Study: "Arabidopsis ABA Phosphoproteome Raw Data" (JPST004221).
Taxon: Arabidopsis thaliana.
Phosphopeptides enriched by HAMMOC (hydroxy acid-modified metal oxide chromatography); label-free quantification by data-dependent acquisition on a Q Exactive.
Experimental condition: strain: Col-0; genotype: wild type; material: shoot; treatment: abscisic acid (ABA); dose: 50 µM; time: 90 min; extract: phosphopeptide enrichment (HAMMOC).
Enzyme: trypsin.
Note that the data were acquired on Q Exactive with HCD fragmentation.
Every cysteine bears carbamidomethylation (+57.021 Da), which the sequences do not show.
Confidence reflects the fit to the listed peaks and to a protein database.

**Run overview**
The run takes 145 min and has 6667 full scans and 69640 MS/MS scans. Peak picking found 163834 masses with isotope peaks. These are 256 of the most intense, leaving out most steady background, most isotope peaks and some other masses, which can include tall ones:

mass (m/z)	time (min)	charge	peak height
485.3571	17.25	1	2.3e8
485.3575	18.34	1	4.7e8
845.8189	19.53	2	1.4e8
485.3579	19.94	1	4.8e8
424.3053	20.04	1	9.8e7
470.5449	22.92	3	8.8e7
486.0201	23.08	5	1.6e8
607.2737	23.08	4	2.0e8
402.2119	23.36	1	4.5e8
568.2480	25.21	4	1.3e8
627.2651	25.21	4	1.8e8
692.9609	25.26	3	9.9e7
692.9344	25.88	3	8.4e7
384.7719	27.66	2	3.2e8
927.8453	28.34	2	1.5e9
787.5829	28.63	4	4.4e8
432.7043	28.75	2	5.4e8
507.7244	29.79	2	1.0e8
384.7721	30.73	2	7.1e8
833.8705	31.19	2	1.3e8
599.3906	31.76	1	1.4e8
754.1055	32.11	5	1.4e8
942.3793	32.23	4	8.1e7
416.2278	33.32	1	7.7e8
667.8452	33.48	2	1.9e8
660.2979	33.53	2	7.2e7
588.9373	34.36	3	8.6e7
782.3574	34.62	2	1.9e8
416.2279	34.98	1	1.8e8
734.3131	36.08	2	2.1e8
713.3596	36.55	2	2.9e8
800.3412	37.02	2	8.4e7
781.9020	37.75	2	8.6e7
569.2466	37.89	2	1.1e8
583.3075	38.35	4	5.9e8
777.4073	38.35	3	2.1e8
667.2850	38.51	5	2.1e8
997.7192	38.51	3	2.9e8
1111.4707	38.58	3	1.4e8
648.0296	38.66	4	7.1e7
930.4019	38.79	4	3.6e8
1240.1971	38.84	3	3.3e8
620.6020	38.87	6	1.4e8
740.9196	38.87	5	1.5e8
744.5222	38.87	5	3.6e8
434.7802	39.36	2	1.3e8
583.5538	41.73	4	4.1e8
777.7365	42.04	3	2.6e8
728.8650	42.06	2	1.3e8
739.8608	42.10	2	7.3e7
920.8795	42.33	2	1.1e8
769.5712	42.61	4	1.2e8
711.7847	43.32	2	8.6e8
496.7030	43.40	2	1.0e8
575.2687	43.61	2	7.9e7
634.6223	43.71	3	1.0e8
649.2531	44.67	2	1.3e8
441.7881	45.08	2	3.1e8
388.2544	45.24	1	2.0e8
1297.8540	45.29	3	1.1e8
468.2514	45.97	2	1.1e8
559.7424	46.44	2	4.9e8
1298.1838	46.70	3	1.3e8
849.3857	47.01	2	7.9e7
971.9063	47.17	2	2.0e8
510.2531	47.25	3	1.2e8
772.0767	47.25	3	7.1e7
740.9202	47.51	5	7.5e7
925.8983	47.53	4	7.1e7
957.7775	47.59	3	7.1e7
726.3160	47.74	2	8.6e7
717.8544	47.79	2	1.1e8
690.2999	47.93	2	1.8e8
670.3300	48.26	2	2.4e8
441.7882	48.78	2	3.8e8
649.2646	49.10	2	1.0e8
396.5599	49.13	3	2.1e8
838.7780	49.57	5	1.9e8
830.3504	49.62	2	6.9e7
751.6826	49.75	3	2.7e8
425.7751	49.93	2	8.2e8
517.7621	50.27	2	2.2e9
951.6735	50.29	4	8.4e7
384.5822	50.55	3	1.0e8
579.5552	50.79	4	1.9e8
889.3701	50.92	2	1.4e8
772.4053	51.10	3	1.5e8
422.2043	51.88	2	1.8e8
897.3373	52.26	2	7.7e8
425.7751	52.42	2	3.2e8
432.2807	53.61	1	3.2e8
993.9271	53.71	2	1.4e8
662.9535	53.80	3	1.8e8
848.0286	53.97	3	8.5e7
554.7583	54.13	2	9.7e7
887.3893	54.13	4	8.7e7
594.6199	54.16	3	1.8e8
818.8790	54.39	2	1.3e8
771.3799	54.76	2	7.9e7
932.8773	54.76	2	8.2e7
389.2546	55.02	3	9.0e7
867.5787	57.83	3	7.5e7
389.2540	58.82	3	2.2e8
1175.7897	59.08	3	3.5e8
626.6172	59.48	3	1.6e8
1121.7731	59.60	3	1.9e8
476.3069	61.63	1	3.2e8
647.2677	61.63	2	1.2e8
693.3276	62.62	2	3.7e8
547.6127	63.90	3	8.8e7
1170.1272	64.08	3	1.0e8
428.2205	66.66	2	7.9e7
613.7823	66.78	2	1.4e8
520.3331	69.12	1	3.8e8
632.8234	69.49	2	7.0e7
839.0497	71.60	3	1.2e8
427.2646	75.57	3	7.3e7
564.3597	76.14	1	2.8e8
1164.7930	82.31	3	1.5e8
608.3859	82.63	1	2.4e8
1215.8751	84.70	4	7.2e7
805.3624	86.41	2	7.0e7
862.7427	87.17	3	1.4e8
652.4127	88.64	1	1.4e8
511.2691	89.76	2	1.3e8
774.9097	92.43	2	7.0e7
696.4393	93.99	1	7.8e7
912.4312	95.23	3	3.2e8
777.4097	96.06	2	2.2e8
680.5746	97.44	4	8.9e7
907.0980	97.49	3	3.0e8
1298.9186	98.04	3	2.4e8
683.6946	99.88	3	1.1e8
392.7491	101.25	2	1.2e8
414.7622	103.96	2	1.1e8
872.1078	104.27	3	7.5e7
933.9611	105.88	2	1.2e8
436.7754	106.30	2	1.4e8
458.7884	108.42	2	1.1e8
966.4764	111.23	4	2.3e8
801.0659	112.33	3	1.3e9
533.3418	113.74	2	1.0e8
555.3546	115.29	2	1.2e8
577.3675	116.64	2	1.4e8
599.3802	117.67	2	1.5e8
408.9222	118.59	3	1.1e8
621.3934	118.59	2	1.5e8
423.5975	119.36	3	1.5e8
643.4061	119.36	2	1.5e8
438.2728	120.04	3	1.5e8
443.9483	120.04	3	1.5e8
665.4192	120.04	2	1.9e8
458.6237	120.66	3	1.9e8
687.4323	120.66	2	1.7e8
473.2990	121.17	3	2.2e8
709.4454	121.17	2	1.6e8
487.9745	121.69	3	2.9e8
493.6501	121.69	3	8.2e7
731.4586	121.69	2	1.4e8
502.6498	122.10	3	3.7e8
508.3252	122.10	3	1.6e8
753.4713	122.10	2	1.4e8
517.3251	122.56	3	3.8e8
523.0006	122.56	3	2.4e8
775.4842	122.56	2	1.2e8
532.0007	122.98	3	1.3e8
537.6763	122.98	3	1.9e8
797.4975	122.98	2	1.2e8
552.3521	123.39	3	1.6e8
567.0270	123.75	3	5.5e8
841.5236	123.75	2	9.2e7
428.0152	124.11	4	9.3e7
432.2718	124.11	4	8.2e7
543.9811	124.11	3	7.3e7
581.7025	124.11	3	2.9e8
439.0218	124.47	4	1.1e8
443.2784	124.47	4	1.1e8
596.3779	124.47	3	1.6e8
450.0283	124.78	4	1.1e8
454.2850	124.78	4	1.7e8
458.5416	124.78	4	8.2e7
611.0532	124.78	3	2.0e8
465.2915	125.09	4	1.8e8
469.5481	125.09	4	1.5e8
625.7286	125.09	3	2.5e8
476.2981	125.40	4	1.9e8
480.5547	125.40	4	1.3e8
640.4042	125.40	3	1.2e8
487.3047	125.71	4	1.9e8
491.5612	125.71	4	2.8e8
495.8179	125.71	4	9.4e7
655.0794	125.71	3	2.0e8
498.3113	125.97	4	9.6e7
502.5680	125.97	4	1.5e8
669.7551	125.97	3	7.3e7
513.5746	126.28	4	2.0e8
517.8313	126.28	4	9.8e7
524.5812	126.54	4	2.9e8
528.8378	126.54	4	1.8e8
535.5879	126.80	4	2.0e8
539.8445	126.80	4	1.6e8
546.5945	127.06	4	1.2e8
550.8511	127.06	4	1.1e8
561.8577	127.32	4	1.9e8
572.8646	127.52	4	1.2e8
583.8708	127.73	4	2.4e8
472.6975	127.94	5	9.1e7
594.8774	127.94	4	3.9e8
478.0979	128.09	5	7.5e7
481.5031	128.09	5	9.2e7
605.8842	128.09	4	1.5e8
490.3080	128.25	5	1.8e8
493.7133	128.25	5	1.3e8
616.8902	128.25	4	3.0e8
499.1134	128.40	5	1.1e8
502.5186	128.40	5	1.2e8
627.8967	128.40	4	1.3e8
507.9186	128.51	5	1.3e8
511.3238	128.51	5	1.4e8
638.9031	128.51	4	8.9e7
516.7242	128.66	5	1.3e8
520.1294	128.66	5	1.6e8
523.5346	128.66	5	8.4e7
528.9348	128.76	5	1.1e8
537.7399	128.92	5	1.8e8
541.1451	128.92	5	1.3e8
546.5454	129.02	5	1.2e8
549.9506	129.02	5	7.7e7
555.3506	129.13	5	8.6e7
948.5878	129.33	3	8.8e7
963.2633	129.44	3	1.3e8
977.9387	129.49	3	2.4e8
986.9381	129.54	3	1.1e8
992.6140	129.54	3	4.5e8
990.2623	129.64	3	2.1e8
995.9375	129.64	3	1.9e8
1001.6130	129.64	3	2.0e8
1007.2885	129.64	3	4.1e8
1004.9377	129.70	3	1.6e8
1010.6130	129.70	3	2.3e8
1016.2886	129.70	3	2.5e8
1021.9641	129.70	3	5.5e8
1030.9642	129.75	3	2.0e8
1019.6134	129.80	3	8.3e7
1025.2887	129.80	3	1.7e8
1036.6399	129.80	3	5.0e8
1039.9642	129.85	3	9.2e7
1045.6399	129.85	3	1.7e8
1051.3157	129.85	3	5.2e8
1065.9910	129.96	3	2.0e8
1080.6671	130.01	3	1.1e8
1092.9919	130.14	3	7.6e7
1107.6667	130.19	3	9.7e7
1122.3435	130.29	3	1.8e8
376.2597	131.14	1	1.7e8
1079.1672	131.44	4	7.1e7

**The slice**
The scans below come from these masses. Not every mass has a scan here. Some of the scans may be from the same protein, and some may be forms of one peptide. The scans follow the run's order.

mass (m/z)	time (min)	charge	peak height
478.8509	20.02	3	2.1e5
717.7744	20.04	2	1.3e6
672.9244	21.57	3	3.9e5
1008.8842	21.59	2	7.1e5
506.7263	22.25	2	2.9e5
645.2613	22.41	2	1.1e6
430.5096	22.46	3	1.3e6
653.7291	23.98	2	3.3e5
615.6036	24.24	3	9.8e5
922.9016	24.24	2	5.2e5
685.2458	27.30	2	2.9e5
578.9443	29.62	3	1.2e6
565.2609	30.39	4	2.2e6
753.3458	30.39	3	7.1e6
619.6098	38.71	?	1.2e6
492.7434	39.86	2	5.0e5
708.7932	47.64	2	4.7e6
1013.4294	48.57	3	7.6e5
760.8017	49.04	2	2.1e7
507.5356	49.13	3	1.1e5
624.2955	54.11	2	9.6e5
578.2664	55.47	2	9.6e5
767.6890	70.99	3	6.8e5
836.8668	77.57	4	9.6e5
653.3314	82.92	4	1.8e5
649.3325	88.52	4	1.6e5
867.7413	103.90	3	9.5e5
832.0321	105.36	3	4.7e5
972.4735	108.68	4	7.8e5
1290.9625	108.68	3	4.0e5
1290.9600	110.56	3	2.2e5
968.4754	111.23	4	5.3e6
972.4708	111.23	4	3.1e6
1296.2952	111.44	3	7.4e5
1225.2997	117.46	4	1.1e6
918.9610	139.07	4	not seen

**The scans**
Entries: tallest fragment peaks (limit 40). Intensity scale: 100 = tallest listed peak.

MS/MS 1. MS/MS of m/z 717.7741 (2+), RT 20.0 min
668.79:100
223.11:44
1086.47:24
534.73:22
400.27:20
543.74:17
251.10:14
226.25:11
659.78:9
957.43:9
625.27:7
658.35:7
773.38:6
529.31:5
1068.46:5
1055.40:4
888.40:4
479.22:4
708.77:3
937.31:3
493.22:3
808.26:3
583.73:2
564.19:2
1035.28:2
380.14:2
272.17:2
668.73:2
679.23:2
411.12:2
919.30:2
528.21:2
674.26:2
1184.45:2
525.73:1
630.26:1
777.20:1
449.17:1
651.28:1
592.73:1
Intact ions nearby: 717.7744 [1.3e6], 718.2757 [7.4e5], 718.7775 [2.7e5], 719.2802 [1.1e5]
ID: SYES(ph)DDEEPRK [99%]
Fragment assignments:
a(2): 223.11
b(2): 251.10
b(3): 380.14
y(3): 400.27
b(4)-H3PO4: 449.17
y(8)-H3PO4++: 479.22
y(8)++: 528.21
y(4): 529.31
y(9)-H3PO4++: 543.74
b(5)-H3PO4: 564.19
y(9)-H2O++: 583.73
y(9)++: 592.73
y(10)-H3PO4++: 625.27
y(5): 658.35
prec-H3PO4++: 668.79
y(10)++: 674.26
b(6)-H3PO4: 679.23
prec-H2O++: 708.77
y(6): 773.38
b(6): 777.20
b(7)-H3PO4: 808.26
y(7): 888.40
b(8)-H3PO4: 937.31
y(8)-H3PO4: 957.43
b(8): 1035.28
y(8): 1055.40
y(9)-H3PO4: 1086.47
y(9): 1184.45

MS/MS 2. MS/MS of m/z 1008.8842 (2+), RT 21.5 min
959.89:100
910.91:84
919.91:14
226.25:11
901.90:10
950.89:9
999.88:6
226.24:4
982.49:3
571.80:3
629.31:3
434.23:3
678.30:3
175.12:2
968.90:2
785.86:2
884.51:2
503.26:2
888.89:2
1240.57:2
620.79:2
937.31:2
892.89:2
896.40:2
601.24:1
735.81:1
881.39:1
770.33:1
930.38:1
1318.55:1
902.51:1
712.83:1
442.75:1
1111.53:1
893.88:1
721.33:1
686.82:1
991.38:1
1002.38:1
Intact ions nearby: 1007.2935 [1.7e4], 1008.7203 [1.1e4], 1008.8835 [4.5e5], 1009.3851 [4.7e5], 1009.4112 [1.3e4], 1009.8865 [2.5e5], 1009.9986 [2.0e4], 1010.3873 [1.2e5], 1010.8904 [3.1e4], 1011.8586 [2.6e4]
Compared with scan 1, the neutral mass is about 582.22 Da heavier. Moved by the same mass: that scan's y(3) to 982.49 (y(8) here), y(4) to 1111.53 (y(9) here), y(5) to 1240.57 (y(10) here).
ID: SYES(ph)DDEEPRKS(ph)TGTR [80%]; or S(ph)YESDDEEPRKS(ph)TGTR [10%]
The peaks do not settle the modification site.
Fragment assignments under the best match:
y(1): 175.12
y(4): 434.23
y(8)-H3PO4++: 442.75
y(5)-H3PO4: 503.26
y(10)-H3PO4++: 571.80
y(5): 601.24
y(10)++: 620.79
y(11)-H3PO4++: 629.31
y(11)++: 678.30
y(12)-H3PO4++: 686.82
y(12)++: 735.81
y(13)-H3PO4++: 770.33
y(8)-H3PO4: 884.51
b(8)-H3PO4: 937.31
prec-H3PO4++: 959.89
y(8): 982.49
prec-H2O++: 999.88
y(9): 1111.53
y(10): 1240.57
b(11)-H3PO4: 1318.55

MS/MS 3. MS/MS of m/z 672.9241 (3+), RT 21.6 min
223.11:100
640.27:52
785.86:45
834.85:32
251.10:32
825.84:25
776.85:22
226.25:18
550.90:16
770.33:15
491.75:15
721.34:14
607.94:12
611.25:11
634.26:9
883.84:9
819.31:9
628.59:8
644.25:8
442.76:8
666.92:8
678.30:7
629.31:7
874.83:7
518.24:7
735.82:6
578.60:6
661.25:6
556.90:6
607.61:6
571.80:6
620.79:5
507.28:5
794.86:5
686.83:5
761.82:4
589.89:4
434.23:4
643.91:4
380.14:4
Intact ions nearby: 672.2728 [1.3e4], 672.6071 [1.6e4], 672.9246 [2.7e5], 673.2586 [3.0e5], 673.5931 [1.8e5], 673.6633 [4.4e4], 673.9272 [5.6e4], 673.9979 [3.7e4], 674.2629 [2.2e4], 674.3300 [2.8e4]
Against scan 1, this peptide measures about 582.22 Da heavier. Recurring here: that scan's b(2) and b(3). Shifted by that mass, divided by the ion's charge: scan 1's y(8)++ to 819.31 (y(13)++ here), y(9)++ to 883.84 (y(14)++ here).
ID: SYES(ph)DDEEPRKS(ph)TGTR [90%]
Fragment assignments:
a(2): 223.11
b(2): 251.10
b(3): 380.14
y(4): 434.23
y(8)-H3PO4++: 442.76
y(8)++: 491.75
y(9)-H3PO4++: 507.28
y(10)-H3PO4++: 571.80
y(10)++: 620.79
y(11)-H3PO4++: 629.31
prec-H3PO4+++: 640.27
y(15)+++: 643.91
y(15)+++ 13C: 644.25
prec-H2O+++: 666.92
y(11)++: 678.30
y(12)-H3PO4++: 686.83
y(12)++: 735.82
y(13)-H3PO4++: 770.33
y(13)++: 819.31
y(14)-H3PO4++: 834.85
y(14)-H2O++: 874.83
y(14)++: 883.84

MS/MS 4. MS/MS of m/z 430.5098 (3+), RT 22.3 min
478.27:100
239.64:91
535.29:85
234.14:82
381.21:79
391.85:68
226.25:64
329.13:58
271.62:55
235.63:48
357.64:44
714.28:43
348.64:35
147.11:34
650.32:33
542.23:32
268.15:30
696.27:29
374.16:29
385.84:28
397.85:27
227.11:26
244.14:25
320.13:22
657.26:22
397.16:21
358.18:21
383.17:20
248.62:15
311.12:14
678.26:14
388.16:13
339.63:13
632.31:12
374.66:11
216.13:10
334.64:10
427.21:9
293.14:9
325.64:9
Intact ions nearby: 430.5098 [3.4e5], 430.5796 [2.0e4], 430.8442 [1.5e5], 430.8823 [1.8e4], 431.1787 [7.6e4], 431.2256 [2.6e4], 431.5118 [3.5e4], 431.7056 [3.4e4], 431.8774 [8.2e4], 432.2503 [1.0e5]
ID: SRNS(ph)DDGPFSK [99%]
Fragment assignments:
y(1): 147.11
y(2)-H2O: 216.13
b(2)-NH3: 227.11
y(2): 234.14
y(4)++: 239.64
b(2): 244.14
y(5)++: 268.15
b(5)-H3PO4++: 271.62
b(6)-H3PO4++: 329.13
b(7)-H3PO4++: 357.64
b(3): 358.18
y(7)-NH3++: 374.66
y(3): 381.21
prec-H3PO4+++: 397.85
b(4)-H3PO4: 427.21
y(4): 478.27
y(5): 535.29
b(5)-H3PO4: 542.23
y(6)-H2O: 632.31
y(6): 650.32
b(6)-H3PO4: 657.26
b(7)-H3PO4: 714.28

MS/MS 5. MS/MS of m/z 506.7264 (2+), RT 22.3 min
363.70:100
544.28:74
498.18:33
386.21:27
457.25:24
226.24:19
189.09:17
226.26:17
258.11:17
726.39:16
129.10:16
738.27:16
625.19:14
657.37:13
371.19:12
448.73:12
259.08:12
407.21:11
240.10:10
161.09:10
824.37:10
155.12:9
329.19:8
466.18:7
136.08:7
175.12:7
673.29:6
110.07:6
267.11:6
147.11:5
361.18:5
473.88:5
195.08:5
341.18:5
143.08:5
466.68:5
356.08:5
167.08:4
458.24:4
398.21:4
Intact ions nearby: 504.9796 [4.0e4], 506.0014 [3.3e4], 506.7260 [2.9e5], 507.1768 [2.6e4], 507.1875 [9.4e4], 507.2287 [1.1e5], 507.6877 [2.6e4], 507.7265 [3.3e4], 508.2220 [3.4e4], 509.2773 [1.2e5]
ID: TSS(ph)ISAGPGR [99%]
Fragment assignments:
a(2): 161.09
y(1): 175.12
b(2): 189.09
b(3)-H3PO4: 258.11
y(3): 329.19
b(3): 356.08
y(8)-H3PO4++: 363.70
b(4)-H3PO4: 371.19
y(4): 386.21
y(9)-H3PO4++: 407.21
y(5): 457.25
y(6): 544.28
y(7): 657.37
y(8)-H3PO4: 726.39
y(8): 824.37

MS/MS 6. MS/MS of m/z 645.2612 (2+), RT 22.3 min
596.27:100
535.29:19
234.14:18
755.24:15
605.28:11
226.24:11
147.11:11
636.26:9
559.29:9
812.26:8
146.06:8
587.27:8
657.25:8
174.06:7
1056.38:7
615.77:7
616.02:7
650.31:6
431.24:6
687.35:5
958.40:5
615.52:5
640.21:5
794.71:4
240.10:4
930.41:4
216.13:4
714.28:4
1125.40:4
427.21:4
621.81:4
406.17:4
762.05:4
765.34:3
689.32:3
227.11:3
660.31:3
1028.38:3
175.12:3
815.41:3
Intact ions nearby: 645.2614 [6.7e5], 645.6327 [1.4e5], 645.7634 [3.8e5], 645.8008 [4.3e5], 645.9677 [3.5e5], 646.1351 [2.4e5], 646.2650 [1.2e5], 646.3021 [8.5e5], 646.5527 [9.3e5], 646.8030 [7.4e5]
Same neutral mass as scan 4, in a different charge state and at about the same time. Shared peaks include that scan's y(1), y(2), y(5) and y(6).
ID: SRNS(ph)DDGPFSK [85%]; or S(ph)RNSDDGPFSK [15%]
The peaks do not settle the modification site.
Fragment assignments under the best match:
y(1): 147.11
y(2)-H2O: 216.13
b(2)-NH3: 227.11
y(2): 234.14
b(8)-H3PO4++: 406.17
b(4)-H3PO4: 427.21
y(5): 535.29
prec-H3PO4++: 596.27
prec-H2O++: 636.26
b(5): 640.21
y(6): 650.31
b(6)-H3PO4: 657.25
b(7)-H3PO4: 714.28
b(6): 755.24
y(7): 765.34
b(7): 812.26
b(9)-H3PO4: 958.40
a(9): 1028.38
b(9): 1056.38
b(10)-H2O: 1125.40

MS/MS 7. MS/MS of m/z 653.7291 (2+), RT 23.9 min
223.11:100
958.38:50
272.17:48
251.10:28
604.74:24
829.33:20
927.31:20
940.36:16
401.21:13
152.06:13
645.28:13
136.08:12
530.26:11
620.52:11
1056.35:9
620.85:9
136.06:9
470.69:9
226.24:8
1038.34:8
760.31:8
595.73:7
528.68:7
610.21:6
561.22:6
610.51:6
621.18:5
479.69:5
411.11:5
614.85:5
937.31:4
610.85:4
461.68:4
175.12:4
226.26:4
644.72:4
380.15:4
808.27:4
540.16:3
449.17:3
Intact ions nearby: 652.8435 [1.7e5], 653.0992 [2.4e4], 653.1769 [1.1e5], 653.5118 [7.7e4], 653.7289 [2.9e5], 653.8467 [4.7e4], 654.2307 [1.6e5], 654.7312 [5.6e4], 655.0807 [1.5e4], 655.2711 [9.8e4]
Compared with scan 1, this peptide measures about 128.09 Da lighter. Recurring here: scan 1's b(2) and b(3). Moved by the same mass: that scan's y(3) to 272.17 (y(2) here), y(4) to 401.21 (y(3) here), y(5) to 530.26 (y(4) here), y(6) to 645.28 (y(5) here), y(7) to 760.31 (y(6) here).
ID: SYES(ph)DDEEPR [99%]
Fragment assignments:
Y immonium: 136.08
y(1): 175.12
a(2): 223.11
b(2): 251.10
y(2): 272.17
b(3): 380.15
y(3): 401.21
b(4)-H3PO4: 449.17
y(8)-H3PO4++: 479.69
y(8)++: 528.68
y(4): 530.26
y(9)-H3PO4++: 561.22
prec-H3PO4++: 604.74
y(9)++: 610.21
prec-H2O++: 644.72
y(5): 645.28
y(6): 760.31
b(7)-H3PO4: 808.27
y(7)-H3PO4: 829.33
y(7): 927.31
b(8)-H3PO4: 937.31
y(8)-H3PO4: 958.38
y(8)-H2O: 1038.34
y(8): 1056.35

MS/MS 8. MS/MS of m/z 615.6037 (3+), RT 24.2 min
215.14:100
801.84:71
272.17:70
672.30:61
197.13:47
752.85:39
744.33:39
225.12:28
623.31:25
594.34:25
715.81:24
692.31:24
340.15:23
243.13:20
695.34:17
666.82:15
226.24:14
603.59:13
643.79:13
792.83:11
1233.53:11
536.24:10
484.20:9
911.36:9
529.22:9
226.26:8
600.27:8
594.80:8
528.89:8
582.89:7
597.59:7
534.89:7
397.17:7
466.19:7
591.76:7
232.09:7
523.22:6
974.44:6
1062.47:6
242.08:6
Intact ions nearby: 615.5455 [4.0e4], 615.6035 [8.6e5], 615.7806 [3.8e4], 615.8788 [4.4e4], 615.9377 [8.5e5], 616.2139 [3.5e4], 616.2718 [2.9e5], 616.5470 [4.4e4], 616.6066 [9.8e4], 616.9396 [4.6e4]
ID: EIDGSGSQNQHPVGS(ph)PR [99%]
Fragment assignments:
int(PV): 197.13
a(2): 215.14
b(2)-H2O: 225.12
int(SGS): 232.09
b(2): 243.13
y(2): 272.17
b(3)-H2O: 340.15
b(4)-H2O: 397.17
b(5)-H2O: 484.20
y(15)+++: 534.89
y(9)++: 536.24
y(10)-NH3++: 591.76
y(6)-H3PO4: 594.34
y(11)-H3PO4++: 594.80
y(10)++: 600.27
y(12)-H3PO4++: 623.31
y(11)++: 643.79
y(13)-H3PO4++: 666.82
y(12)++: 672.30
y(6): 692.31
y(14)-H3PO4++: 695.34
y(13)++: 715.81
y(14)++: 744.33
y(15)-H3PO4++: 752.85
y(15)-H2O++: 792.83
y(15)++: 801.84

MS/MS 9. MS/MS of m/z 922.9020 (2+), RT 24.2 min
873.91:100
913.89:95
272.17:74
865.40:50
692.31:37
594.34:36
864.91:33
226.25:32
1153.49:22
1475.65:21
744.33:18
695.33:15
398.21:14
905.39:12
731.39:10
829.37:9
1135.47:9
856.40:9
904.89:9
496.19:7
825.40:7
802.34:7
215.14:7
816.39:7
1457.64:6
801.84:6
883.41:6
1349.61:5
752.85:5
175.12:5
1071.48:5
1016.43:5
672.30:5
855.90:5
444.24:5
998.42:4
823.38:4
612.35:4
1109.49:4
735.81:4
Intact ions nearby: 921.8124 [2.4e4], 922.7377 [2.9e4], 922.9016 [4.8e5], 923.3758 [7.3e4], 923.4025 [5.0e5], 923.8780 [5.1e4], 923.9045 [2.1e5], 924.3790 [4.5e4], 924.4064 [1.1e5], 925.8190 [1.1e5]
The same neutral mass as scan 8, in a different charge state and at about the same time. Shared peaks include that scan's y(2), y(6), y(12)++, y(14)++ and y(15)++.
ID: EIDGSGSQNQHPVGS(ph)PR [99%]
Fragment assignments:
y(1): 175.12
a(2): 215.14
y(2): 272.17
y(4)-H3PO4: 398.21
y(4): 496.19
y(6)-H3PO4: 594.34
y(12)++: 672.30
y(6): 692.31
y(14)-H3PO4++: 695.33
y(7)-H3PO4: 731.39
y(14)-NH3++: 735.81
y(14)++: 744.33
y(15)-H3PO4++: 752.85
y(15)++: 801.84
y(15)++ 13C: 802.34
y(7): 829.37
prec-H3PO4++: 873.91
prec-H2O++: 913.89
b(10)-H2O: 998.42
b(10): 1016.43
y(9): 1071.48
b(11)-H2O: 1135.47
b(11): 1153.49
b(13): 1349.61
b(15)-H3PO4: 1475.65

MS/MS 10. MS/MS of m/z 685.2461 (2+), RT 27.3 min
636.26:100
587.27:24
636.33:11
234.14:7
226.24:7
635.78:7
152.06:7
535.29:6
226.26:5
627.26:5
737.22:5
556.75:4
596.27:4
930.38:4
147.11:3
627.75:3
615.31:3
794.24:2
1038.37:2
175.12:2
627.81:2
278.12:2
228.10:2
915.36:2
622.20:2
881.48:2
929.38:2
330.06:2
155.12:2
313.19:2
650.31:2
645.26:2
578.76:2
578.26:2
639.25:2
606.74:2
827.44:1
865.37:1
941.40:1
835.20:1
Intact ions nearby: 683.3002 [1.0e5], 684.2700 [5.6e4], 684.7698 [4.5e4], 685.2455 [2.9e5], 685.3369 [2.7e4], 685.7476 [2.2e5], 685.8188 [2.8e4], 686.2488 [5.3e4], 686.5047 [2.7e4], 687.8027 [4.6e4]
Relative to scan 6, this peptide measures about 79.97 Da heavier. Shared peaks include scan 6's y(1), y(2), y(5) and y(6). Shifted by that mass: that scan's b(6) to 835.20.
ID: S(ph)RNS(ph)DDGPFSK [99%]
Fragment assignments:
y(1): 147.11
y(2): 234.14
y(5): 535.29
b(5)-H3PO4: 622.20
prec-H3PO4++: 636.26
y(6): 650.31
b(6)-H3PO4: 737.22
b(7)-H3PO4: 794.24
b(6): 835.20
b(9)-H3PO4: 1038.37

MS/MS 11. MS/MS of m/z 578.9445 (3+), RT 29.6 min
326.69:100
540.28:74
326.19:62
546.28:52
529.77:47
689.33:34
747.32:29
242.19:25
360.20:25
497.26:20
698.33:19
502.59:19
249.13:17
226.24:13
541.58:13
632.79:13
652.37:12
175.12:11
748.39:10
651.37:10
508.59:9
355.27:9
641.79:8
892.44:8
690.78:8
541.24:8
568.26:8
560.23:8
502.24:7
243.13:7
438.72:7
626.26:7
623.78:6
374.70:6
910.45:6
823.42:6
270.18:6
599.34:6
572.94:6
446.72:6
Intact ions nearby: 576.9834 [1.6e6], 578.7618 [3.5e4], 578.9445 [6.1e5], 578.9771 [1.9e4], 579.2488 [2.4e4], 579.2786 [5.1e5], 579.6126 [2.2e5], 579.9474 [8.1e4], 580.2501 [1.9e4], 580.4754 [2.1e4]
ID: LKLEDQSGSS(ph)IHGQR [55%]; or LKLEDQSGS(ph)SIHGQR [35%]; or LKLEDQS(ph)GSSIHGQR [5%]
The peaks do not settle the modification site.
Fragment assignments under the best match:
y(1): 175.12
b(2): 242.19
y(4)++: 249.13
b(3): 355.27
y(3): 360.20
y(4): 497.26
prec-H3PO4+++: 546.28
y(10)-NH3++: 560.23
prec-H2O+++: 572.94
b(5): 599.34
y(11)++: 626.26
y(12)-H3PO4++: 641.79
y(12)++: 690.78
y(13)-H3PO4++: 698.33
y(13)++: 747.32
y(8)-H3PO4: 823.42
y(9)-H3PO4: 910.45

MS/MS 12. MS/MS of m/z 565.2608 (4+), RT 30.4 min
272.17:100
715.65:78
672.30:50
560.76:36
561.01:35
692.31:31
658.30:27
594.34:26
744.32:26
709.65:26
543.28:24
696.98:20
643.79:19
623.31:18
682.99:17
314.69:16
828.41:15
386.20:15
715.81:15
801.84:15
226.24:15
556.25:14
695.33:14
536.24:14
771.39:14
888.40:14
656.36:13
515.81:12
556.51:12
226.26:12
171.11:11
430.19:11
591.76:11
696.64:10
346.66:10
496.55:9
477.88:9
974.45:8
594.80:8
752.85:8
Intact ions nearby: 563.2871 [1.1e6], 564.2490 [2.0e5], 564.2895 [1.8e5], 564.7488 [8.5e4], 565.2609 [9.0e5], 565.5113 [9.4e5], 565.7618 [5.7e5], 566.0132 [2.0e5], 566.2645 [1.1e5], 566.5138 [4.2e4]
Compared with scan 9, this peptide measures about 413.22 Da heavier. Shared peaks include scan 9's y(2), y(6), y(12)++, y(14)++ and y(15)++.
ID: IGDKEIDGSGSQNQHPVGS(ph)PR [99%]
Fragment assignments:
b(2): 171.11
y(2): 272.17
y(6)++: 346.66
b(7)++: 386.20
int(GDKE): 430.19
y(14)+++: 496.55
y(9)++: 536.24
b(5): 543.28
prec-H2O++++: 560.76
prec-NH3++++: 561.01
y(10)-NH3++: 591.76
y(6)-H3PO4: 594.34
y(11)-H3PO4++: 594.80
y(12)-H3PO4++: 623.31
y(11)++: 643.79
b(6): 656.36
y(18)+++: 658.30
y(12)++: 672.30
y(6): 692.31
y(14)-H3PO4++: 695.33
y(19)+++: 696.64
y(19)+++ 13C: 696.98
y(20)+++: 715.65
y(13)++: 715.81
y(14)++: 744.32
y(15)-H3PO4++: 752.85
b(7): 771.39
y(15)++: 801.84
b(8): 828.41

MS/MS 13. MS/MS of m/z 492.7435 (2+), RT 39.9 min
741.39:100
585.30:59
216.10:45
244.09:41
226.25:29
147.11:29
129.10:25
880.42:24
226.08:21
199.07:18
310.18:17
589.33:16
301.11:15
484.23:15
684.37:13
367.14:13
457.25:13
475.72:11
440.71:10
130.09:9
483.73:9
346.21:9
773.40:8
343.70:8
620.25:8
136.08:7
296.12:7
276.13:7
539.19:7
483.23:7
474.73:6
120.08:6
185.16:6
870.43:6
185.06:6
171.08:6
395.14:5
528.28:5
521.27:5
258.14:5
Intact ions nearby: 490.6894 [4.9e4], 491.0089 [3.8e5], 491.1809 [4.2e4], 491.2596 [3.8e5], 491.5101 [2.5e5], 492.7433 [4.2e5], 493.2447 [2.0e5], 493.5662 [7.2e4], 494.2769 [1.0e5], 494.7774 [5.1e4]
ID: NEGVGAFYK [99%]
Fragment assignments:
F immonium: 120.08
y(1)-H2O: 129.10
y(1)-NH3: 130.09
Y immonium: 136.08
y(1): 147.11
a(2): 216.10
b(2)-H2O: 226.08
b(2): 244.09
int(GAF): 276.13
b(3): 301.11
y(2): 310.18
y(3): 457.25
prec-NH3++: 484.23
y(4): 528.28
y(5): 585.30
y(6): 684.37
y(7): 741.39
y(8): 870.43

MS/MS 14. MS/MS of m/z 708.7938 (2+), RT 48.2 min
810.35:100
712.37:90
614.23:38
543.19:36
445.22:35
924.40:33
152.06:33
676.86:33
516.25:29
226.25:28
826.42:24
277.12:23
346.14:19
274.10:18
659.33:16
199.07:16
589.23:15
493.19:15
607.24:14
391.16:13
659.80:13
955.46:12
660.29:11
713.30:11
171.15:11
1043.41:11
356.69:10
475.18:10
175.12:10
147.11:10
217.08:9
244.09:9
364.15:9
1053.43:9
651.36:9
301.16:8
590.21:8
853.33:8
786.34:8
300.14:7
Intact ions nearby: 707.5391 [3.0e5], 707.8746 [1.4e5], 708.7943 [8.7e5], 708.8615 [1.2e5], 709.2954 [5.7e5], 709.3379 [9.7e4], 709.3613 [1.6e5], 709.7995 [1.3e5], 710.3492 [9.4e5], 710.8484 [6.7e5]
ID: ESFENPVAGSGS(ph)R [90%]; or ESFENPVAGS(ph)GSR [10%]
The peaks do not settle the modification site.
Fragment assignments under the best match:
y(1): 175.12
b(2)-H2O: 199.07
b(2): 217.08
int(EN): 244.09
int(FE): 277.12
y(3)-H3PO4: 301.16
b(3)-H2O: 346.14
y(8)-H3PO4++: 356.69
b(3): 364.15
int(FEN): 391.16
y(5)-H3PO4: 445.22
b(4)-H2O: 475.18
b(4): 493.19
y(6)-H3PO4: 516.25
y(5): 543.19
b(5)-H2O: 589.23
b(5)-NH3: 590.21
b(5): 607.24
y(6): 614.23
prec-H3PO4++: 659.80
y(8)-H3PO4: 712.37
y(7): 713.30
b(7)-NH3: 786.34
y(8): 810.35
y(9)-H3PO4: 826.42
y(9): 924.40
y(10)-H3PO4: 955.46
y(10): 1053.43

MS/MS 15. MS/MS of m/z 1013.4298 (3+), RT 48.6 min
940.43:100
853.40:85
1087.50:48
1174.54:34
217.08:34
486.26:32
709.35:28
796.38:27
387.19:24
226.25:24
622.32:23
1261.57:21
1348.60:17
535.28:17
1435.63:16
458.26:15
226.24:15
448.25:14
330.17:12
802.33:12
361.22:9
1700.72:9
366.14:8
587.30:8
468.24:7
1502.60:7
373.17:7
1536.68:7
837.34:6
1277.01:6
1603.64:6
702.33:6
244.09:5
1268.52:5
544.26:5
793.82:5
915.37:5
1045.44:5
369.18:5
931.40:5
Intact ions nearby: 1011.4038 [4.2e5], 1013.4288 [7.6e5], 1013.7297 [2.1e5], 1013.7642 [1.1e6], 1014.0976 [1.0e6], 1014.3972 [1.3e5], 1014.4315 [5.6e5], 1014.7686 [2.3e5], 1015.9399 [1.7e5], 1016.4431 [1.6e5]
ID: SEIGVTDDNNNNNDTSSSSFSGSSSSSSVR [99%]
Fragment assignments:
b(2): 217.08
b(3): 330.17
y(3): 361.22
b(4)-H2O: 369.18
int(GVTD): 373.17
b(4): 387.19
y(4): 448.25
a(5): 458.26
b(5)-H2O: 468.24
b(5): 486.26
y(5): 535.28
y(11)++: 544.26
b(6): 587.30
y(6): 622.32
b(7): 702.33
y(7): 709.35
y(8): 796.38
y(9): 853.40
b(9): 931.40
y(10): 940.43
b(10): 1045.44
y(11): 1087.50
y(12): 1174.54
y(13): 1261.57
y(25)++: 1277.01
y(14): 1348.60
y(15): 1435.63
b(14): 1502.60
y(16): 1536.68
b(15): 1603.64

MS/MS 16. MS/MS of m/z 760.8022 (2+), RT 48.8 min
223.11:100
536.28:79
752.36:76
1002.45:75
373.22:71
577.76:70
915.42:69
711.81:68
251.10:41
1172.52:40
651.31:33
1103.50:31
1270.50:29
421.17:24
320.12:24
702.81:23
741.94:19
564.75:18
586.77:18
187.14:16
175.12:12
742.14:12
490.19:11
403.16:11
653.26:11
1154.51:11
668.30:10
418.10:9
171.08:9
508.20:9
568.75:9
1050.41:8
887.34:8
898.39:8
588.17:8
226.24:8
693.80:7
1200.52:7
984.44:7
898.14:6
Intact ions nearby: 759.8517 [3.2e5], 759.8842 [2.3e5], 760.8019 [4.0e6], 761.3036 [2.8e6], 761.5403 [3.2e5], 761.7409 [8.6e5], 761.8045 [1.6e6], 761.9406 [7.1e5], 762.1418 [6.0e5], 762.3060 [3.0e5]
ID: SYS(ph)TSYTDYPTR [99%]
Fragment assignments:
y(1): 175.12
a(2): 223.11
b(2): 251.10
b(3)-H3PO4: 320.12
y(3): 373.22
b(3): 418.10
b(4)-H3PO4: 421.17
b(5)-H3PO4: 508.20
y(4): 536.28
y(10)-H3PO4++: 586.77
b(5)-H2O: 588.17
y(5): 651.31
y(11)-H3PO4++: 668.30
prec-H3PO4++: 711.81
y(6): 752.36
b(8)-H3PO4: 887.34
y(7)-NH3: 898.39
y(7): 915.42
y(8)-H2O: 984.44
y(8): 1002.45
b(9)-H3PO4: 1050.41
y(9): 1103.50
y(10)-H3PO4: 1172.52
y(10): 1270.50

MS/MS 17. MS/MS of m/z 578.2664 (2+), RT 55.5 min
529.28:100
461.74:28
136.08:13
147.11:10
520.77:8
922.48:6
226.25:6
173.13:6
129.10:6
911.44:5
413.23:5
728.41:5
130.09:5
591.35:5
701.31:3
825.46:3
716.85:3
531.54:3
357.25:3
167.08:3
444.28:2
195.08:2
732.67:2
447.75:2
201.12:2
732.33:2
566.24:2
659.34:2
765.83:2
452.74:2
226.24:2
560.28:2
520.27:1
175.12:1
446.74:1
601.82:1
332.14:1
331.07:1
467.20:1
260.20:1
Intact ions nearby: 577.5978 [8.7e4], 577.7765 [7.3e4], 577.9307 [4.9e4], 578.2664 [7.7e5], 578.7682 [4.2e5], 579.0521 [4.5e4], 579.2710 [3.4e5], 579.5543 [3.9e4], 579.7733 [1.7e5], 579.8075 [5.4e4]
ID: YS(ph)PHFSPLK [99%]
Fragment assignments:
y(1)-H2O: 129.10
y(1)-NH3: 130.09
Y immonium: 136.08
y(1): 147.11
y(2): 260.20
b(2): 331.07
y(3): 357.25
y(7)++: 413.23
y(4): 444.28
y(8)-H3PO4++: 447.75
b(4)-H3PO4: 467.20
prec-H3PO4++: 529.28
y(5): 591.35
b(6)-H3PO4: 701.31
y(6): 728.41
y(7): 825.46
b(8)-H3PO4: 911.44

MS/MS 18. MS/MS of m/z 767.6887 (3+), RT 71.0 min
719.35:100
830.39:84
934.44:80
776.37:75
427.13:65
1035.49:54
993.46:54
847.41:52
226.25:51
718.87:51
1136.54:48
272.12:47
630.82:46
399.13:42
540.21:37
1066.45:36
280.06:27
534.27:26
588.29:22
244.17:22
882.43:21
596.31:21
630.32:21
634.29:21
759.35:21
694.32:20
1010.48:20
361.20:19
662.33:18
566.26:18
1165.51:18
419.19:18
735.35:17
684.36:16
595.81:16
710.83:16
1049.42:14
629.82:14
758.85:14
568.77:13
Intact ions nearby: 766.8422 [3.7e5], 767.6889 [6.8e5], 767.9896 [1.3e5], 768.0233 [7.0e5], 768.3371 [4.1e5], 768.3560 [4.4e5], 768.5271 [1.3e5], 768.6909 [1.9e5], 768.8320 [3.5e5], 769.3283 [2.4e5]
ID: AAEFFQNEEVTTSANQCNLK [99%]
Fragment assignments:
b(3): 272.12
b(4): 419.19
y(4): 534.27
b(5): 566.26
y(10)++: 568.77
y(5): 662.33
b(6): 694.32
y(6)-NH3: 759.35
y(6): 776.37
y(7): 847.41
y(8): 934.44
y(9): 1035.49
b(9)-NH3: 1049.42
b(9): 1066.45
y(10): 1136.54
b(10): 1165.51

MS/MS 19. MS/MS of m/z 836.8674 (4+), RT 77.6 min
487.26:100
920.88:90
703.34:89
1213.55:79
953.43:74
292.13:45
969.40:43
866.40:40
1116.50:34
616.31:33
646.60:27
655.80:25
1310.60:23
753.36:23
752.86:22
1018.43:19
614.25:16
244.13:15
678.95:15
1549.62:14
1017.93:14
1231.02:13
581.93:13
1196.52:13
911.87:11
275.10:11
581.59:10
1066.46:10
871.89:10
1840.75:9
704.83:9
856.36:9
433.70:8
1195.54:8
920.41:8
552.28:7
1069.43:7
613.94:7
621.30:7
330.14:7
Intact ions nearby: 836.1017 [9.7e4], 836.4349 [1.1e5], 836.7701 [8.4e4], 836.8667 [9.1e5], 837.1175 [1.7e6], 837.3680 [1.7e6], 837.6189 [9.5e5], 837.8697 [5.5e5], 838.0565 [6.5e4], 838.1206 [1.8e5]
ID: YQSTYEGYGS(ph)PIREEPPPPYSYSEPQSR [55%]; or YQS(ph)TYEGYGSPIREEPPPPYSYSEPQSR [20%]; or YQST(ph)YEGYGSPIREEPPPPYSYSEPQSR [10%]
The peaks do not settle the modification site.
Fragment assignments under the best match:
y(4)++: 244.13
b(2)-NH3: 275.10
b(2): 292.13
y(7)++: 433.70
y(4): 487.26
int(PPPPY): 552.28
y(5): 616.31
y(11)++: 655.80
y(6): 703.34
y(13)++: 752.86
y(13)++ 13C: 753.36
b(14)++: 856.36
y(7): 866.40
b(15)-H3PO4++: 871.89
b(15)-H2O++: 911.87
b(16)-H3PO4++: 920.41
b(15)++: 920.88
y(8): 953.43
b(16)++: 969.40
b(17)++: 1017.93
b(17)++ 13C: 1018.43
b(18)++: 1066.46
y(9): 1116.50
y(10)-H2O: 1195.54
b(20)++: 1196.52
y(10): 1213.55
b(21)-H2O++: 1231.02
y(11): 1310.60
b(15): 1840.75

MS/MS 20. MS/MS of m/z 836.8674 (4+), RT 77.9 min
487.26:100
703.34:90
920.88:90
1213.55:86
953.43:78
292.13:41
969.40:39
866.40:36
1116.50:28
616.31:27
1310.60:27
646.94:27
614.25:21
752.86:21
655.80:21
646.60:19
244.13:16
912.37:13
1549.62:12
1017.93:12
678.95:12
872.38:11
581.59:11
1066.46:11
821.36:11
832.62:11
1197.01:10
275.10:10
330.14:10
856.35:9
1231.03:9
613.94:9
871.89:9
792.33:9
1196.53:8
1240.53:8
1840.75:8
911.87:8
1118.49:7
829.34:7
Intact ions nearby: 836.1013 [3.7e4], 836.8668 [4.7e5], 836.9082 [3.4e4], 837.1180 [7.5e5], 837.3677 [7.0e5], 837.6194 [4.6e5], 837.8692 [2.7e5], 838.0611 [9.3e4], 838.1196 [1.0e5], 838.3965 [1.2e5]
ID: YQSTYEGYGS(ph)PIREEPPPPYSYSEPQSR [75%]; or YQSTYEGY(ph)GSPIREEPPPPYSYSEPQSR [5%]
The peaks do not settle the modification site.
Fragment assignments under the best match:
y(4)++: 244.13
b(2)-NH3: 275.10
b(2): 292.13
y(4): 487.26
y(5): 616.31
y(11)++: 655.80
y(6): 703.34
y(13)++: 752.86
b(7): 829.34
prec-NH3++++: 832.62
b(14)++: 856.35
y(7): 866.40
b(15)-H3PO4++: 871.89
b(15)-H3PO4++ 13C: 872.38
b(15)-H2O++: 911.87
b(15)-NH3++: 912.37
b(15)++: 920.88
y(8): 953.43
b(16)++: 969.40
b(17)++: 1017.93
b(18)++: 1066.46
y(9): 1116.50
y(10): 1213.55
b(21)-H2O++: 1231.03
y(11): 1310.60
b(15): 1840.75

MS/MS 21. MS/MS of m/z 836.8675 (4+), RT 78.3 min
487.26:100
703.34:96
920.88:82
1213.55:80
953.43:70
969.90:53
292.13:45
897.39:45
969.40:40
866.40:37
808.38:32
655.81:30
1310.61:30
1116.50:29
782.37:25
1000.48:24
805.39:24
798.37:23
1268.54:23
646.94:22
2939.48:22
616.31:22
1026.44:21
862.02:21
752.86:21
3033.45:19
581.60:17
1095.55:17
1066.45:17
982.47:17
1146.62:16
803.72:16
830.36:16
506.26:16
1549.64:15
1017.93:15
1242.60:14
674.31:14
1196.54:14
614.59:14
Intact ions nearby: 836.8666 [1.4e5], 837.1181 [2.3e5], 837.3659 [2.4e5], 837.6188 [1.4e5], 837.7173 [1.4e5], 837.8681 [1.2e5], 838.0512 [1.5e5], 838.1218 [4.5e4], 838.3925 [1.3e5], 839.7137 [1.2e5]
ID: YQSTYEGYGS(ph)PIREEPPPPYSYSEPQSR [30%]; or YQSTY(ph)EGYGSPIREEPPPPYSYSEPQSR [20%]; or YQSTYEGY(ph)GSPIREEPPPPYSYSEPQSR [20%]; or YQS(ph)TYEGYGSPIREEPPPPYSYSEPQSR [10%]
The peaks do not settle the modification site.
Fragment assignments under the best match:
b(2): 292.13
y(4): 487.26
y(5): 616.31
y(11)++: 655.81
y(6): 703.34
y(13)++: 752.86
y(14)-H2O++: 808.38
y(7): 866.40
b(15)++: 920.88
y(8): 953.43
b(16)++: 969.40
b(16)++ 13C: 969.90
b(17)++: 1017.93
b(18)++: 1066.45
y(9): 1116.50
y(10): 1213.55
y(11): 1310.61

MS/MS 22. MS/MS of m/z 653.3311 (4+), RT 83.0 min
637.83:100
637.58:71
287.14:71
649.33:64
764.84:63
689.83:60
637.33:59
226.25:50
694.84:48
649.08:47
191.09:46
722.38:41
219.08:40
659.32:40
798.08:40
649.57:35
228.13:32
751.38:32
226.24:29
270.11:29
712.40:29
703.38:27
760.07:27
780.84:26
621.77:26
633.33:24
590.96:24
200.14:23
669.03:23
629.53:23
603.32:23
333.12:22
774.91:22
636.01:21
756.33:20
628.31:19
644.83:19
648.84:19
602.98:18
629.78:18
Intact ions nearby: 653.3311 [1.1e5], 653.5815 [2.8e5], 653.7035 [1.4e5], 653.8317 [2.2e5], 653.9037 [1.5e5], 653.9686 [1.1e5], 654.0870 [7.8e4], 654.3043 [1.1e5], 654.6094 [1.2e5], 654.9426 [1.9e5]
ID: no reliable match

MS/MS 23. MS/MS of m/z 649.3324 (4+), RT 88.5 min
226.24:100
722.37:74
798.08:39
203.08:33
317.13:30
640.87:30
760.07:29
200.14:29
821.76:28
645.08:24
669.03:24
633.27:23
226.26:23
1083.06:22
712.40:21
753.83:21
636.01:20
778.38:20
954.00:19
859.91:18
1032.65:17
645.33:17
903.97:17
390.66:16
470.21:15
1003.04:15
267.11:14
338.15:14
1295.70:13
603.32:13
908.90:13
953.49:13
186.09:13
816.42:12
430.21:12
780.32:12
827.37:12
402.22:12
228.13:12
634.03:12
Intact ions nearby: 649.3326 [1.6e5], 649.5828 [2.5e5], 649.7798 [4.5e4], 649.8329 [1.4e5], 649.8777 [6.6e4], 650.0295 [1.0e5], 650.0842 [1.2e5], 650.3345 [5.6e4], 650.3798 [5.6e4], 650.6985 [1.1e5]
ID: MANLCVVSSHTVN(deam)GVAQLHSDILK [80%]
Fragment assignments:
int(AN): 186.09
int(NL-CO): 200.14
b(2): 203.08
int(NL): 228.13
b(3): 317.13
a(4): 402.22
b(4): 430.21
y(18)+++: 636.01
prec-NH3++++: 645.08
prec-NH3++++ 13C: 645.33
y(19)+++: 669.03
y(6): 712.40
y(20)+++: 722.37
y(21)+++: 760.07
y(22)+++: 798.08
y(23)+++: 821.76
y(17)++: 903.97
y(19)++: 1003.04
y(20)++: 1083.06
y(12): 1295.70

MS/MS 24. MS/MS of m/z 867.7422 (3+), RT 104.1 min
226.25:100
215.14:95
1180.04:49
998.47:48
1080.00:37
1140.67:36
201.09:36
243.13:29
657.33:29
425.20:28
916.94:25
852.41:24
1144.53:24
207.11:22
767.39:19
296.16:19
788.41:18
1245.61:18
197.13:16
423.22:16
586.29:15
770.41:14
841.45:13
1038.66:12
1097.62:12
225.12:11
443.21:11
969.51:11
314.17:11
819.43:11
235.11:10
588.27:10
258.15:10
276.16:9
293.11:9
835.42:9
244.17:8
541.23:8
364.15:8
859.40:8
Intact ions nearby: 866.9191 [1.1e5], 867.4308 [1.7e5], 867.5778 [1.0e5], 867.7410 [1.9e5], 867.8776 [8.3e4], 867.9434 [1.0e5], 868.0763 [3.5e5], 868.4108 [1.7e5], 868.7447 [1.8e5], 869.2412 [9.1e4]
ID: EIAEYYESDQKFEQAIAYFEK [99%]
Fragment assignments:
int(AE): 201.09
int(AY-CO): 207.11
a(2): 215.14
b(2)-H2O: 225.12
int(AY): 235.11
b(2): 243.13
y(2)-H2O: 258.15
y(2): 276.16
int(EY): 293.11
b(3)-H2O: 296.16
b(3): 314.17
int(AEY): 364.15
y(3): 423.22
b(4)-H2O: 425.20
b(4): 443.21
y(4): 586.29
b(5)-H2O: 588.27
y(5): 657.33
y(6): 770.41
y(7): 841.45
y(14)++: 852.41
y(15)++: 916.94
y(8): 969.51
y(16)++: 998.47
y(17)++: 1080.00
y(18)++: 1144.53
y(19)++: 1180.04
y(10): 1245.61

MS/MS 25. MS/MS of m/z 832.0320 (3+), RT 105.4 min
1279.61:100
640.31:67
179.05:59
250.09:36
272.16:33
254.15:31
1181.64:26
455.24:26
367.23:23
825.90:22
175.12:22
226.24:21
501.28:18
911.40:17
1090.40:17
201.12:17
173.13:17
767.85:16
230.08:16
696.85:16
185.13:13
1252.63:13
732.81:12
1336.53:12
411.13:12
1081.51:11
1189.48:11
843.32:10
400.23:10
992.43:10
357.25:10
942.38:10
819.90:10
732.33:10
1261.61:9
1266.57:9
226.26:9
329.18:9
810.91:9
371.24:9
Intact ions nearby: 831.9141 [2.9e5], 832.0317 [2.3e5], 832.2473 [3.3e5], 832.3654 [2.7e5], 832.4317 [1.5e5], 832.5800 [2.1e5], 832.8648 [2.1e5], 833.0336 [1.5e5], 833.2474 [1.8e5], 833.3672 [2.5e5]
ID: DNLGFGEM(ox)STVVGASAVSGFCAAAC [90%]
Fragment assignments:
y(1): 179.05
b(2): 230.08
y(2): 250.09
y(8): 843.32
y(9): 942.38
b(12): 1266.57

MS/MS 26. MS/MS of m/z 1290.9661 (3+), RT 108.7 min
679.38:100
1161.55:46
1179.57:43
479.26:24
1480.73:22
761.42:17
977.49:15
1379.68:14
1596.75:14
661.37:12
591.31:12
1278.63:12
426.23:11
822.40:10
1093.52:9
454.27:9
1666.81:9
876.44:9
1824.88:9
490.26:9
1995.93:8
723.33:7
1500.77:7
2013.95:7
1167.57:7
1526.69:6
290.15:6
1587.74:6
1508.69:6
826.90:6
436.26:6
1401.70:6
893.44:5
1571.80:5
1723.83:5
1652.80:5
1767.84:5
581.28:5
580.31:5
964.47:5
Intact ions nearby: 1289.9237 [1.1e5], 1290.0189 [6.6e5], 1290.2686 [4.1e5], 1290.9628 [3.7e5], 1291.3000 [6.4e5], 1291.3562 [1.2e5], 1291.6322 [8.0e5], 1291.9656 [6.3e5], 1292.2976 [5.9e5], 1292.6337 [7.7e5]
ID: MS(ph)VGLKVSAFLHPTLALS(ph)SRDVSLSSSSSSLYLDR [10%]; or MS(ph)VGLKVSAFLHPTLALSS(ph)RDVSLSSSSSSLYLDR [10%]; or MSVGLKVS(ph)AFLHPTLALS(ph)SRDVSLSSSSSSLYLDR [5%]; or MSVGLKVS(ph)AFLHPTLALSS(ph)RDVSLSSSSSSLYLDR [5%]
The peaks do not settle the modification site.
Fragment assignments under the best match:
y(2): 290.15
y(5)-H2O: 661.37
y(5): 679.38
y(18)-H3PO4++: 964.47
y(13): 1401.70
y(14): 1500.77
b(30)-H2O++: 1587.74
b(30)++: 1596.75
b(18)-NH3: 1995.93

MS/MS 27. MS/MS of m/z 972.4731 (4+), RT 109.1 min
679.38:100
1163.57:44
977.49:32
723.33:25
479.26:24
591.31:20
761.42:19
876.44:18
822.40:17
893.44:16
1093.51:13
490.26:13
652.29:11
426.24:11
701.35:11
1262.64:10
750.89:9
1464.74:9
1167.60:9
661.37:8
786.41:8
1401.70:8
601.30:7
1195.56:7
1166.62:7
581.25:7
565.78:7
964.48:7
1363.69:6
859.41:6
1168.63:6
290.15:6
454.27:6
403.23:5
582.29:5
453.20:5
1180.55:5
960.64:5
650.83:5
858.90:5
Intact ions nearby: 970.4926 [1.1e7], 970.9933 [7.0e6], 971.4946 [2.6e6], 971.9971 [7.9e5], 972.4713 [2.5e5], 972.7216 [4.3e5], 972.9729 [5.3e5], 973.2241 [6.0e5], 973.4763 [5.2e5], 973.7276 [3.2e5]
ID: M(ox)S(ph)VGLKVSAFLHPTLALSS(ph)RDVSLSSSSSSLYLDR [10%]; or M(ox)S(ph)VGLKVSAFLHPTLALS(ph)SRDVSLSSSSSSLYLDR [10%]; or M(ox)SVGLKVS(ph)AFLHPTLALSS(ph)RDVSLSSSSSSLYLDR [5%]; or M(ox)SVGLKVS(ph)AFLHPTLALS(ph)SRDVSLSSSSSSLYLDR [5%]
The peaks do not settle the modification site.
Fragment assignments under the best match:
y(2): 290.15
y(3): 403.23
y(16)+++: 591.31
y(11)++: 601.30
y(5)-H2O: 661.37
y(5): 679.38
y(13)++: 701.35
y(14)++: 750.89
y(18)-H3PO4++: 964.48
y(13): 1401.70

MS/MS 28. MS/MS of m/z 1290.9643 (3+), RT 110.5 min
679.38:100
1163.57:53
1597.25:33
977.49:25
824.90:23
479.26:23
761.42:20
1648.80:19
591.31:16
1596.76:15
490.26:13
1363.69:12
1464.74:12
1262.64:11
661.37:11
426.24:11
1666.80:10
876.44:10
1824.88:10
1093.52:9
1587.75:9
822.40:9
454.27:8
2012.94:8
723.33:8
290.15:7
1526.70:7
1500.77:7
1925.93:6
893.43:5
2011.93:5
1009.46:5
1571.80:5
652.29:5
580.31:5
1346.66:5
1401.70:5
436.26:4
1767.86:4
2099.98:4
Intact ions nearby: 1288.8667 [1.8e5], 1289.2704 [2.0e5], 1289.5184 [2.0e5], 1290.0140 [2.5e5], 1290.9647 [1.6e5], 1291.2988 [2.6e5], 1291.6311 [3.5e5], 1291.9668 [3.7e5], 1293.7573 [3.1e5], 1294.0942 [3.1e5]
ID: none found

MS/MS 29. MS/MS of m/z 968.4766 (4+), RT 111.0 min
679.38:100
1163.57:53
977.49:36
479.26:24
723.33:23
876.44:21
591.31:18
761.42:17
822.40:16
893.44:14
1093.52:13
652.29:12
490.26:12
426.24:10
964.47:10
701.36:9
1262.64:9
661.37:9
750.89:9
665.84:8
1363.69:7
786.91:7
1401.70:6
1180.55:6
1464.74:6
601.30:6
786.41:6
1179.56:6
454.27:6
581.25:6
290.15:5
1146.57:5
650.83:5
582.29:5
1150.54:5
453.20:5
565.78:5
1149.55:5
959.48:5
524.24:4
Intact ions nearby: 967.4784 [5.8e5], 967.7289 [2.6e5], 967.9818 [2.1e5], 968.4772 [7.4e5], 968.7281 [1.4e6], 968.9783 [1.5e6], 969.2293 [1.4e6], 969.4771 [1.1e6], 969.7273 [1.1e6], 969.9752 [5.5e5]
ID: MS(ph)VGLKVSAFLHPTLALSS(ph)RDVSLSSSSSSLYLDR [10%]; or MS(ph)VGLKVSAFLHPTLALS(ph)SRDVSLSSSSSSLYLDR [10%]; or MSVGLKVS(ph)AFLHPTLALSS(ph)RDVSLSSSSSSLYLDR [5%]; or MSVGLKVS(ph)AFLHPTLALS(ph)SRDVSLSSSSSSLYLDR [5%]
The peaks do not settle the modification site.
Fragment assignments under the best match:
y(2): 290.15
y(16)+++: 591.31
y(11)++: 601.30
y(5)-H2O: 661.37
y(5): 679.38
y(13)++: 701.36
y(14)++: 750.89
y(18)-H3PO4++: 964.47
y(13): 1401.70

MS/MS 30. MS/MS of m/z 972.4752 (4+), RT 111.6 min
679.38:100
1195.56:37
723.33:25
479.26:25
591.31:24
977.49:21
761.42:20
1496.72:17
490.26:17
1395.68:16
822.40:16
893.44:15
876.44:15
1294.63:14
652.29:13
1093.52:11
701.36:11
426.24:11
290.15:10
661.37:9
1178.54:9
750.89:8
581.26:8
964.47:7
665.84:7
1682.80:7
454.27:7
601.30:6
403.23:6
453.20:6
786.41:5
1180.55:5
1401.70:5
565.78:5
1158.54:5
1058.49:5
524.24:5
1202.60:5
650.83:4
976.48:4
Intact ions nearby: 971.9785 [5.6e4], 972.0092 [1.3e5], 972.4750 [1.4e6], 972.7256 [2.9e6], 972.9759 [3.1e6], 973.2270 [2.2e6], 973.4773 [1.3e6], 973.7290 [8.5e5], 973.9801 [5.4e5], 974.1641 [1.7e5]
ID: M(ox)S(ph)VGLKVSAFLHPTLALSS(ph)RDVSLSSSSSSLYLDR [15%]; or M(ox)S(ph)VGLKVSAFLHPTLALS(ph)SRDVSLSSSSSSLYLDR [10%]; or M(ox)SVGLKVS(ph)AFLHPTLALSS(ph)RDVSLSSSSSSLYLDR [5%]; or M(ox)SVGLKVS(ph)AFLHPTLALS(ph)SRDVSLSSSSSSLYLDR [5%]
The peaks do not settle the modification site.
Fragment assignments under the best match:
y(2): 290.15
y(3): 403.23
y(16)+++: 591.31
y(11)++: 601.30
y(5)-H2O: 661.37
y(5): 679.38
y(13)++: 701.36
y(14)++: 750.89
y(18)-H3PO4++: 964.47
b(19)++: 1058.49
y(13): 1401.70

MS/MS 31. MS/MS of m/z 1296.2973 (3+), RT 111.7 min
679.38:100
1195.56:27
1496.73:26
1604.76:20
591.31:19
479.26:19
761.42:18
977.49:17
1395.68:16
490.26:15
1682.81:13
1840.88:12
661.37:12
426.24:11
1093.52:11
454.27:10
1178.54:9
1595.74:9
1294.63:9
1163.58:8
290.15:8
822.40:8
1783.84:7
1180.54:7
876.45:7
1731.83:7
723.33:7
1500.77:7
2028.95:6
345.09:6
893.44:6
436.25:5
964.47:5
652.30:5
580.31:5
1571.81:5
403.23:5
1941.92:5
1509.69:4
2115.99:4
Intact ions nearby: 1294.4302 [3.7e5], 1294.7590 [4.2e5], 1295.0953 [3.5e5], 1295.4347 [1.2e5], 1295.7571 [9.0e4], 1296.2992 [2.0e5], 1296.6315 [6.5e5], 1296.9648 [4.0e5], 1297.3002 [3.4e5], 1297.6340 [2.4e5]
ID: unassigned

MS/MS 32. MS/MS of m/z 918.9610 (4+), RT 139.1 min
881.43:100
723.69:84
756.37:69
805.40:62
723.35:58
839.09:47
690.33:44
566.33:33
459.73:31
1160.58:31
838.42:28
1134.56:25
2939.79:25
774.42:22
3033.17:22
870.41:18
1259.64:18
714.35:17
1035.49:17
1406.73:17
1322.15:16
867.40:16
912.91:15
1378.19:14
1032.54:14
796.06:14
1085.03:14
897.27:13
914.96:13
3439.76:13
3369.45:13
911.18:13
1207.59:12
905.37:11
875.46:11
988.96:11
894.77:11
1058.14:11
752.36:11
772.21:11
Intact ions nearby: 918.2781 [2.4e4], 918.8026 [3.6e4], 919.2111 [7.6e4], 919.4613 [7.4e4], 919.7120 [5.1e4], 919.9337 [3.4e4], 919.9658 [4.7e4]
ID: none found

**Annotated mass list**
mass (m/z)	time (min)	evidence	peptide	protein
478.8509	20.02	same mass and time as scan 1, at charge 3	SYES(ph)DDEEPRK	TASH3
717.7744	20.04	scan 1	SYES(ph)DDEEPRK	TASH3
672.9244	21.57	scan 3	SYES(ph)DDEEPRKS(ph)TGTR	TASH3
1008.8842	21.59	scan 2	SYES(ph)DDEEPRKS(ph)TGTR (site uncertain)	TASH3
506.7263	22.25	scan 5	TSS(ph)ISAGPGR	TASH3
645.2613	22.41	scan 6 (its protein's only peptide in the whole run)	SRNS(ph)DDGPFSK (site uncertain)	CKL7 (rests on one peptide)
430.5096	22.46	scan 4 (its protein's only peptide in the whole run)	SRNS(ph)DDGPFSK	CKL7 (rests on one peptide)
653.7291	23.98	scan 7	SYES(ph)DDEEPR	TASH3
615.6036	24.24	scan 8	EIDGSGSQNQHPVGS(ph)PR	hypothetical protein (A0A7G2FEQ1)
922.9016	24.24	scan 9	EIDGSGSQNQHPVGS(ph)PR	hypothetical protein (A0A7G2FEQ1)
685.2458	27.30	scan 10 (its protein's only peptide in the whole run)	S(ph)RNS(ph)DDGPFSK	CKL7 (rests on one peptide)
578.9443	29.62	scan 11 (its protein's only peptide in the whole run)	LKLEDQSGSS(ph)IHGQR (site uncertain)	Spatacsin carboxy-terminus protein (F4JW20) (rests on one peptide)
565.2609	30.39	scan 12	IGDKEIDGSGSQNQHPVGS(ph)PR	hypothetical protein (A0A7G2FEQ1)
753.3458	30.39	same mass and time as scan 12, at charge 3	IGDKEIDGSGSQNQHPVGS(ph)PR	hypothetical protein (A0A7G2FEQ1)
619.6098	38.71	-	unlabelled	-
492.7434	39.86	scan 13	NEGVGAFYK	DTC
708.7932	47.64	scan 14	ESFENPVAGSGS(ph)R (site uncertain)	TASH3
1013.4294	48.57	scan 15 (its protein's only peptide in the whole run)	SEIGVTDDNNNNNDTSSSSFSGSSSSSSVR	hypothetical protein (A0A178VND4) (rests on one peptide)
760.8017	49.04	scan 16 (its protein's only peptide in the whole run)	SYS(ph)TSYTDYPTR	DUF3511 domain protein (DUF3511) (A0A1P8B2T9) (rests on one peptide)
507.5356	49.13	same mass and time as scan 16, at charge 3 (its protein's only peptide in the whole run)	SYS(ph)TSYTDYPTR	DUF3511 domain protein (DUF3511) (A0A1P8B2T9) (rests on one peptide)
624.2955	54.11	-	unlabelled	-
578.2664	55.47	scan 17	YS(ph)PHFSPLK	PHS2
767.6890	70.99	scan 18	AAEFFQNEEVTTSANQCNLK	ASNAP2
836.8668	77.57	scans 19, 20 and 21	YQSTYEGYGS(ph)PIREEPPPPYSYSEPQSR (uncertain)	TASH3, if the peptide is right
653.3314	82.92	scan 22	unlabelled	-
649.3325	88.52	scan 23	MANLCVVSSHTVN(deam)GVAQLHSDILK (uncertain)	PHS2, if the peptide is right
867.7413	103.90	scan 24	EIAEYYESDQKFEQAIAYFEK	ASNAP2
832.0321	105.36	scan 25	DNLGFGEM(ox)STVVGASAVSGFCAAAC	DTC
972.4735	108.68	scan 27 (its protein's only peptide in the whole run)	M(ox)S(ph)VGLKVSAFLHPTLALSS(ph)RDVSLSSSSSSLYLDR (only a guess)	GSTL2, if the peptide is right (rests on one peptide)
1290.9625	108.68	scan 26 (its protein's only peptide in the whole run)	MS(ph)VGLKVSAFLHPTLALS(ph)SRDVSLSSSSSSLYLDR (only a guess)	GSTL2, if the peptide is right (rests on one peptide)
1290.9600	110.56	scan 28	unlabelled	-
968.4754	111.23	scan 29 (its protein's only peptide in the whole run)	MS(ph)VGLKVSAFLHPTLALSS(ph)RDVSLSSSSSSLYLDR (only a guess)	GSTL2, if the peptide is right (rests on one peptide)
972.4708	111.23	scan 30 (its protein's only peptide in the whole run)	M(ox)S(ph)VGLKVSAFLHPTLALSS(ph)RDVSLSSSSSSLYLDR (only a guess)	GSTL2, if the peptide is right (rests on one peptide)
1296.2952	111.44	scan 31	unlabelled	-
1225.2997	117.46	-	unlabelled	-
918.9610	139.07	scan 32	unlabelled	-

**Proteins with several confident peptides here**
- Scans 1, 2, 3, 5, 7, 14, 19 and 21: 6 peptides of SH3 domain-containing protein (TASH3, F4IL68). These scans cover residues 541-550 and 1083-1139 of its 1198 residues. Scan 20 may belong here too.
- Scans 8, 9 and 12: 2 peptides of hypothetical protein (AT9943_LOCUS19176, A0A7G2FEQ1). These scans cover residues 629-649 of its 2123 residues.
- Scans 13 and 25: 2 peptides of Mitochondrial dicarboxylate/tricarboxylate transporter DTC (DTC, Q9C5M0). These scans cover residues 59-67 and 197-221 of its 298 residues.
- Scans 18 and 24: 2 peptides of Alpha-soluble NSF attachment protein 2 (ASNAP2, Q9SPE6). These scans cover residues 117-157 of its 289 residues.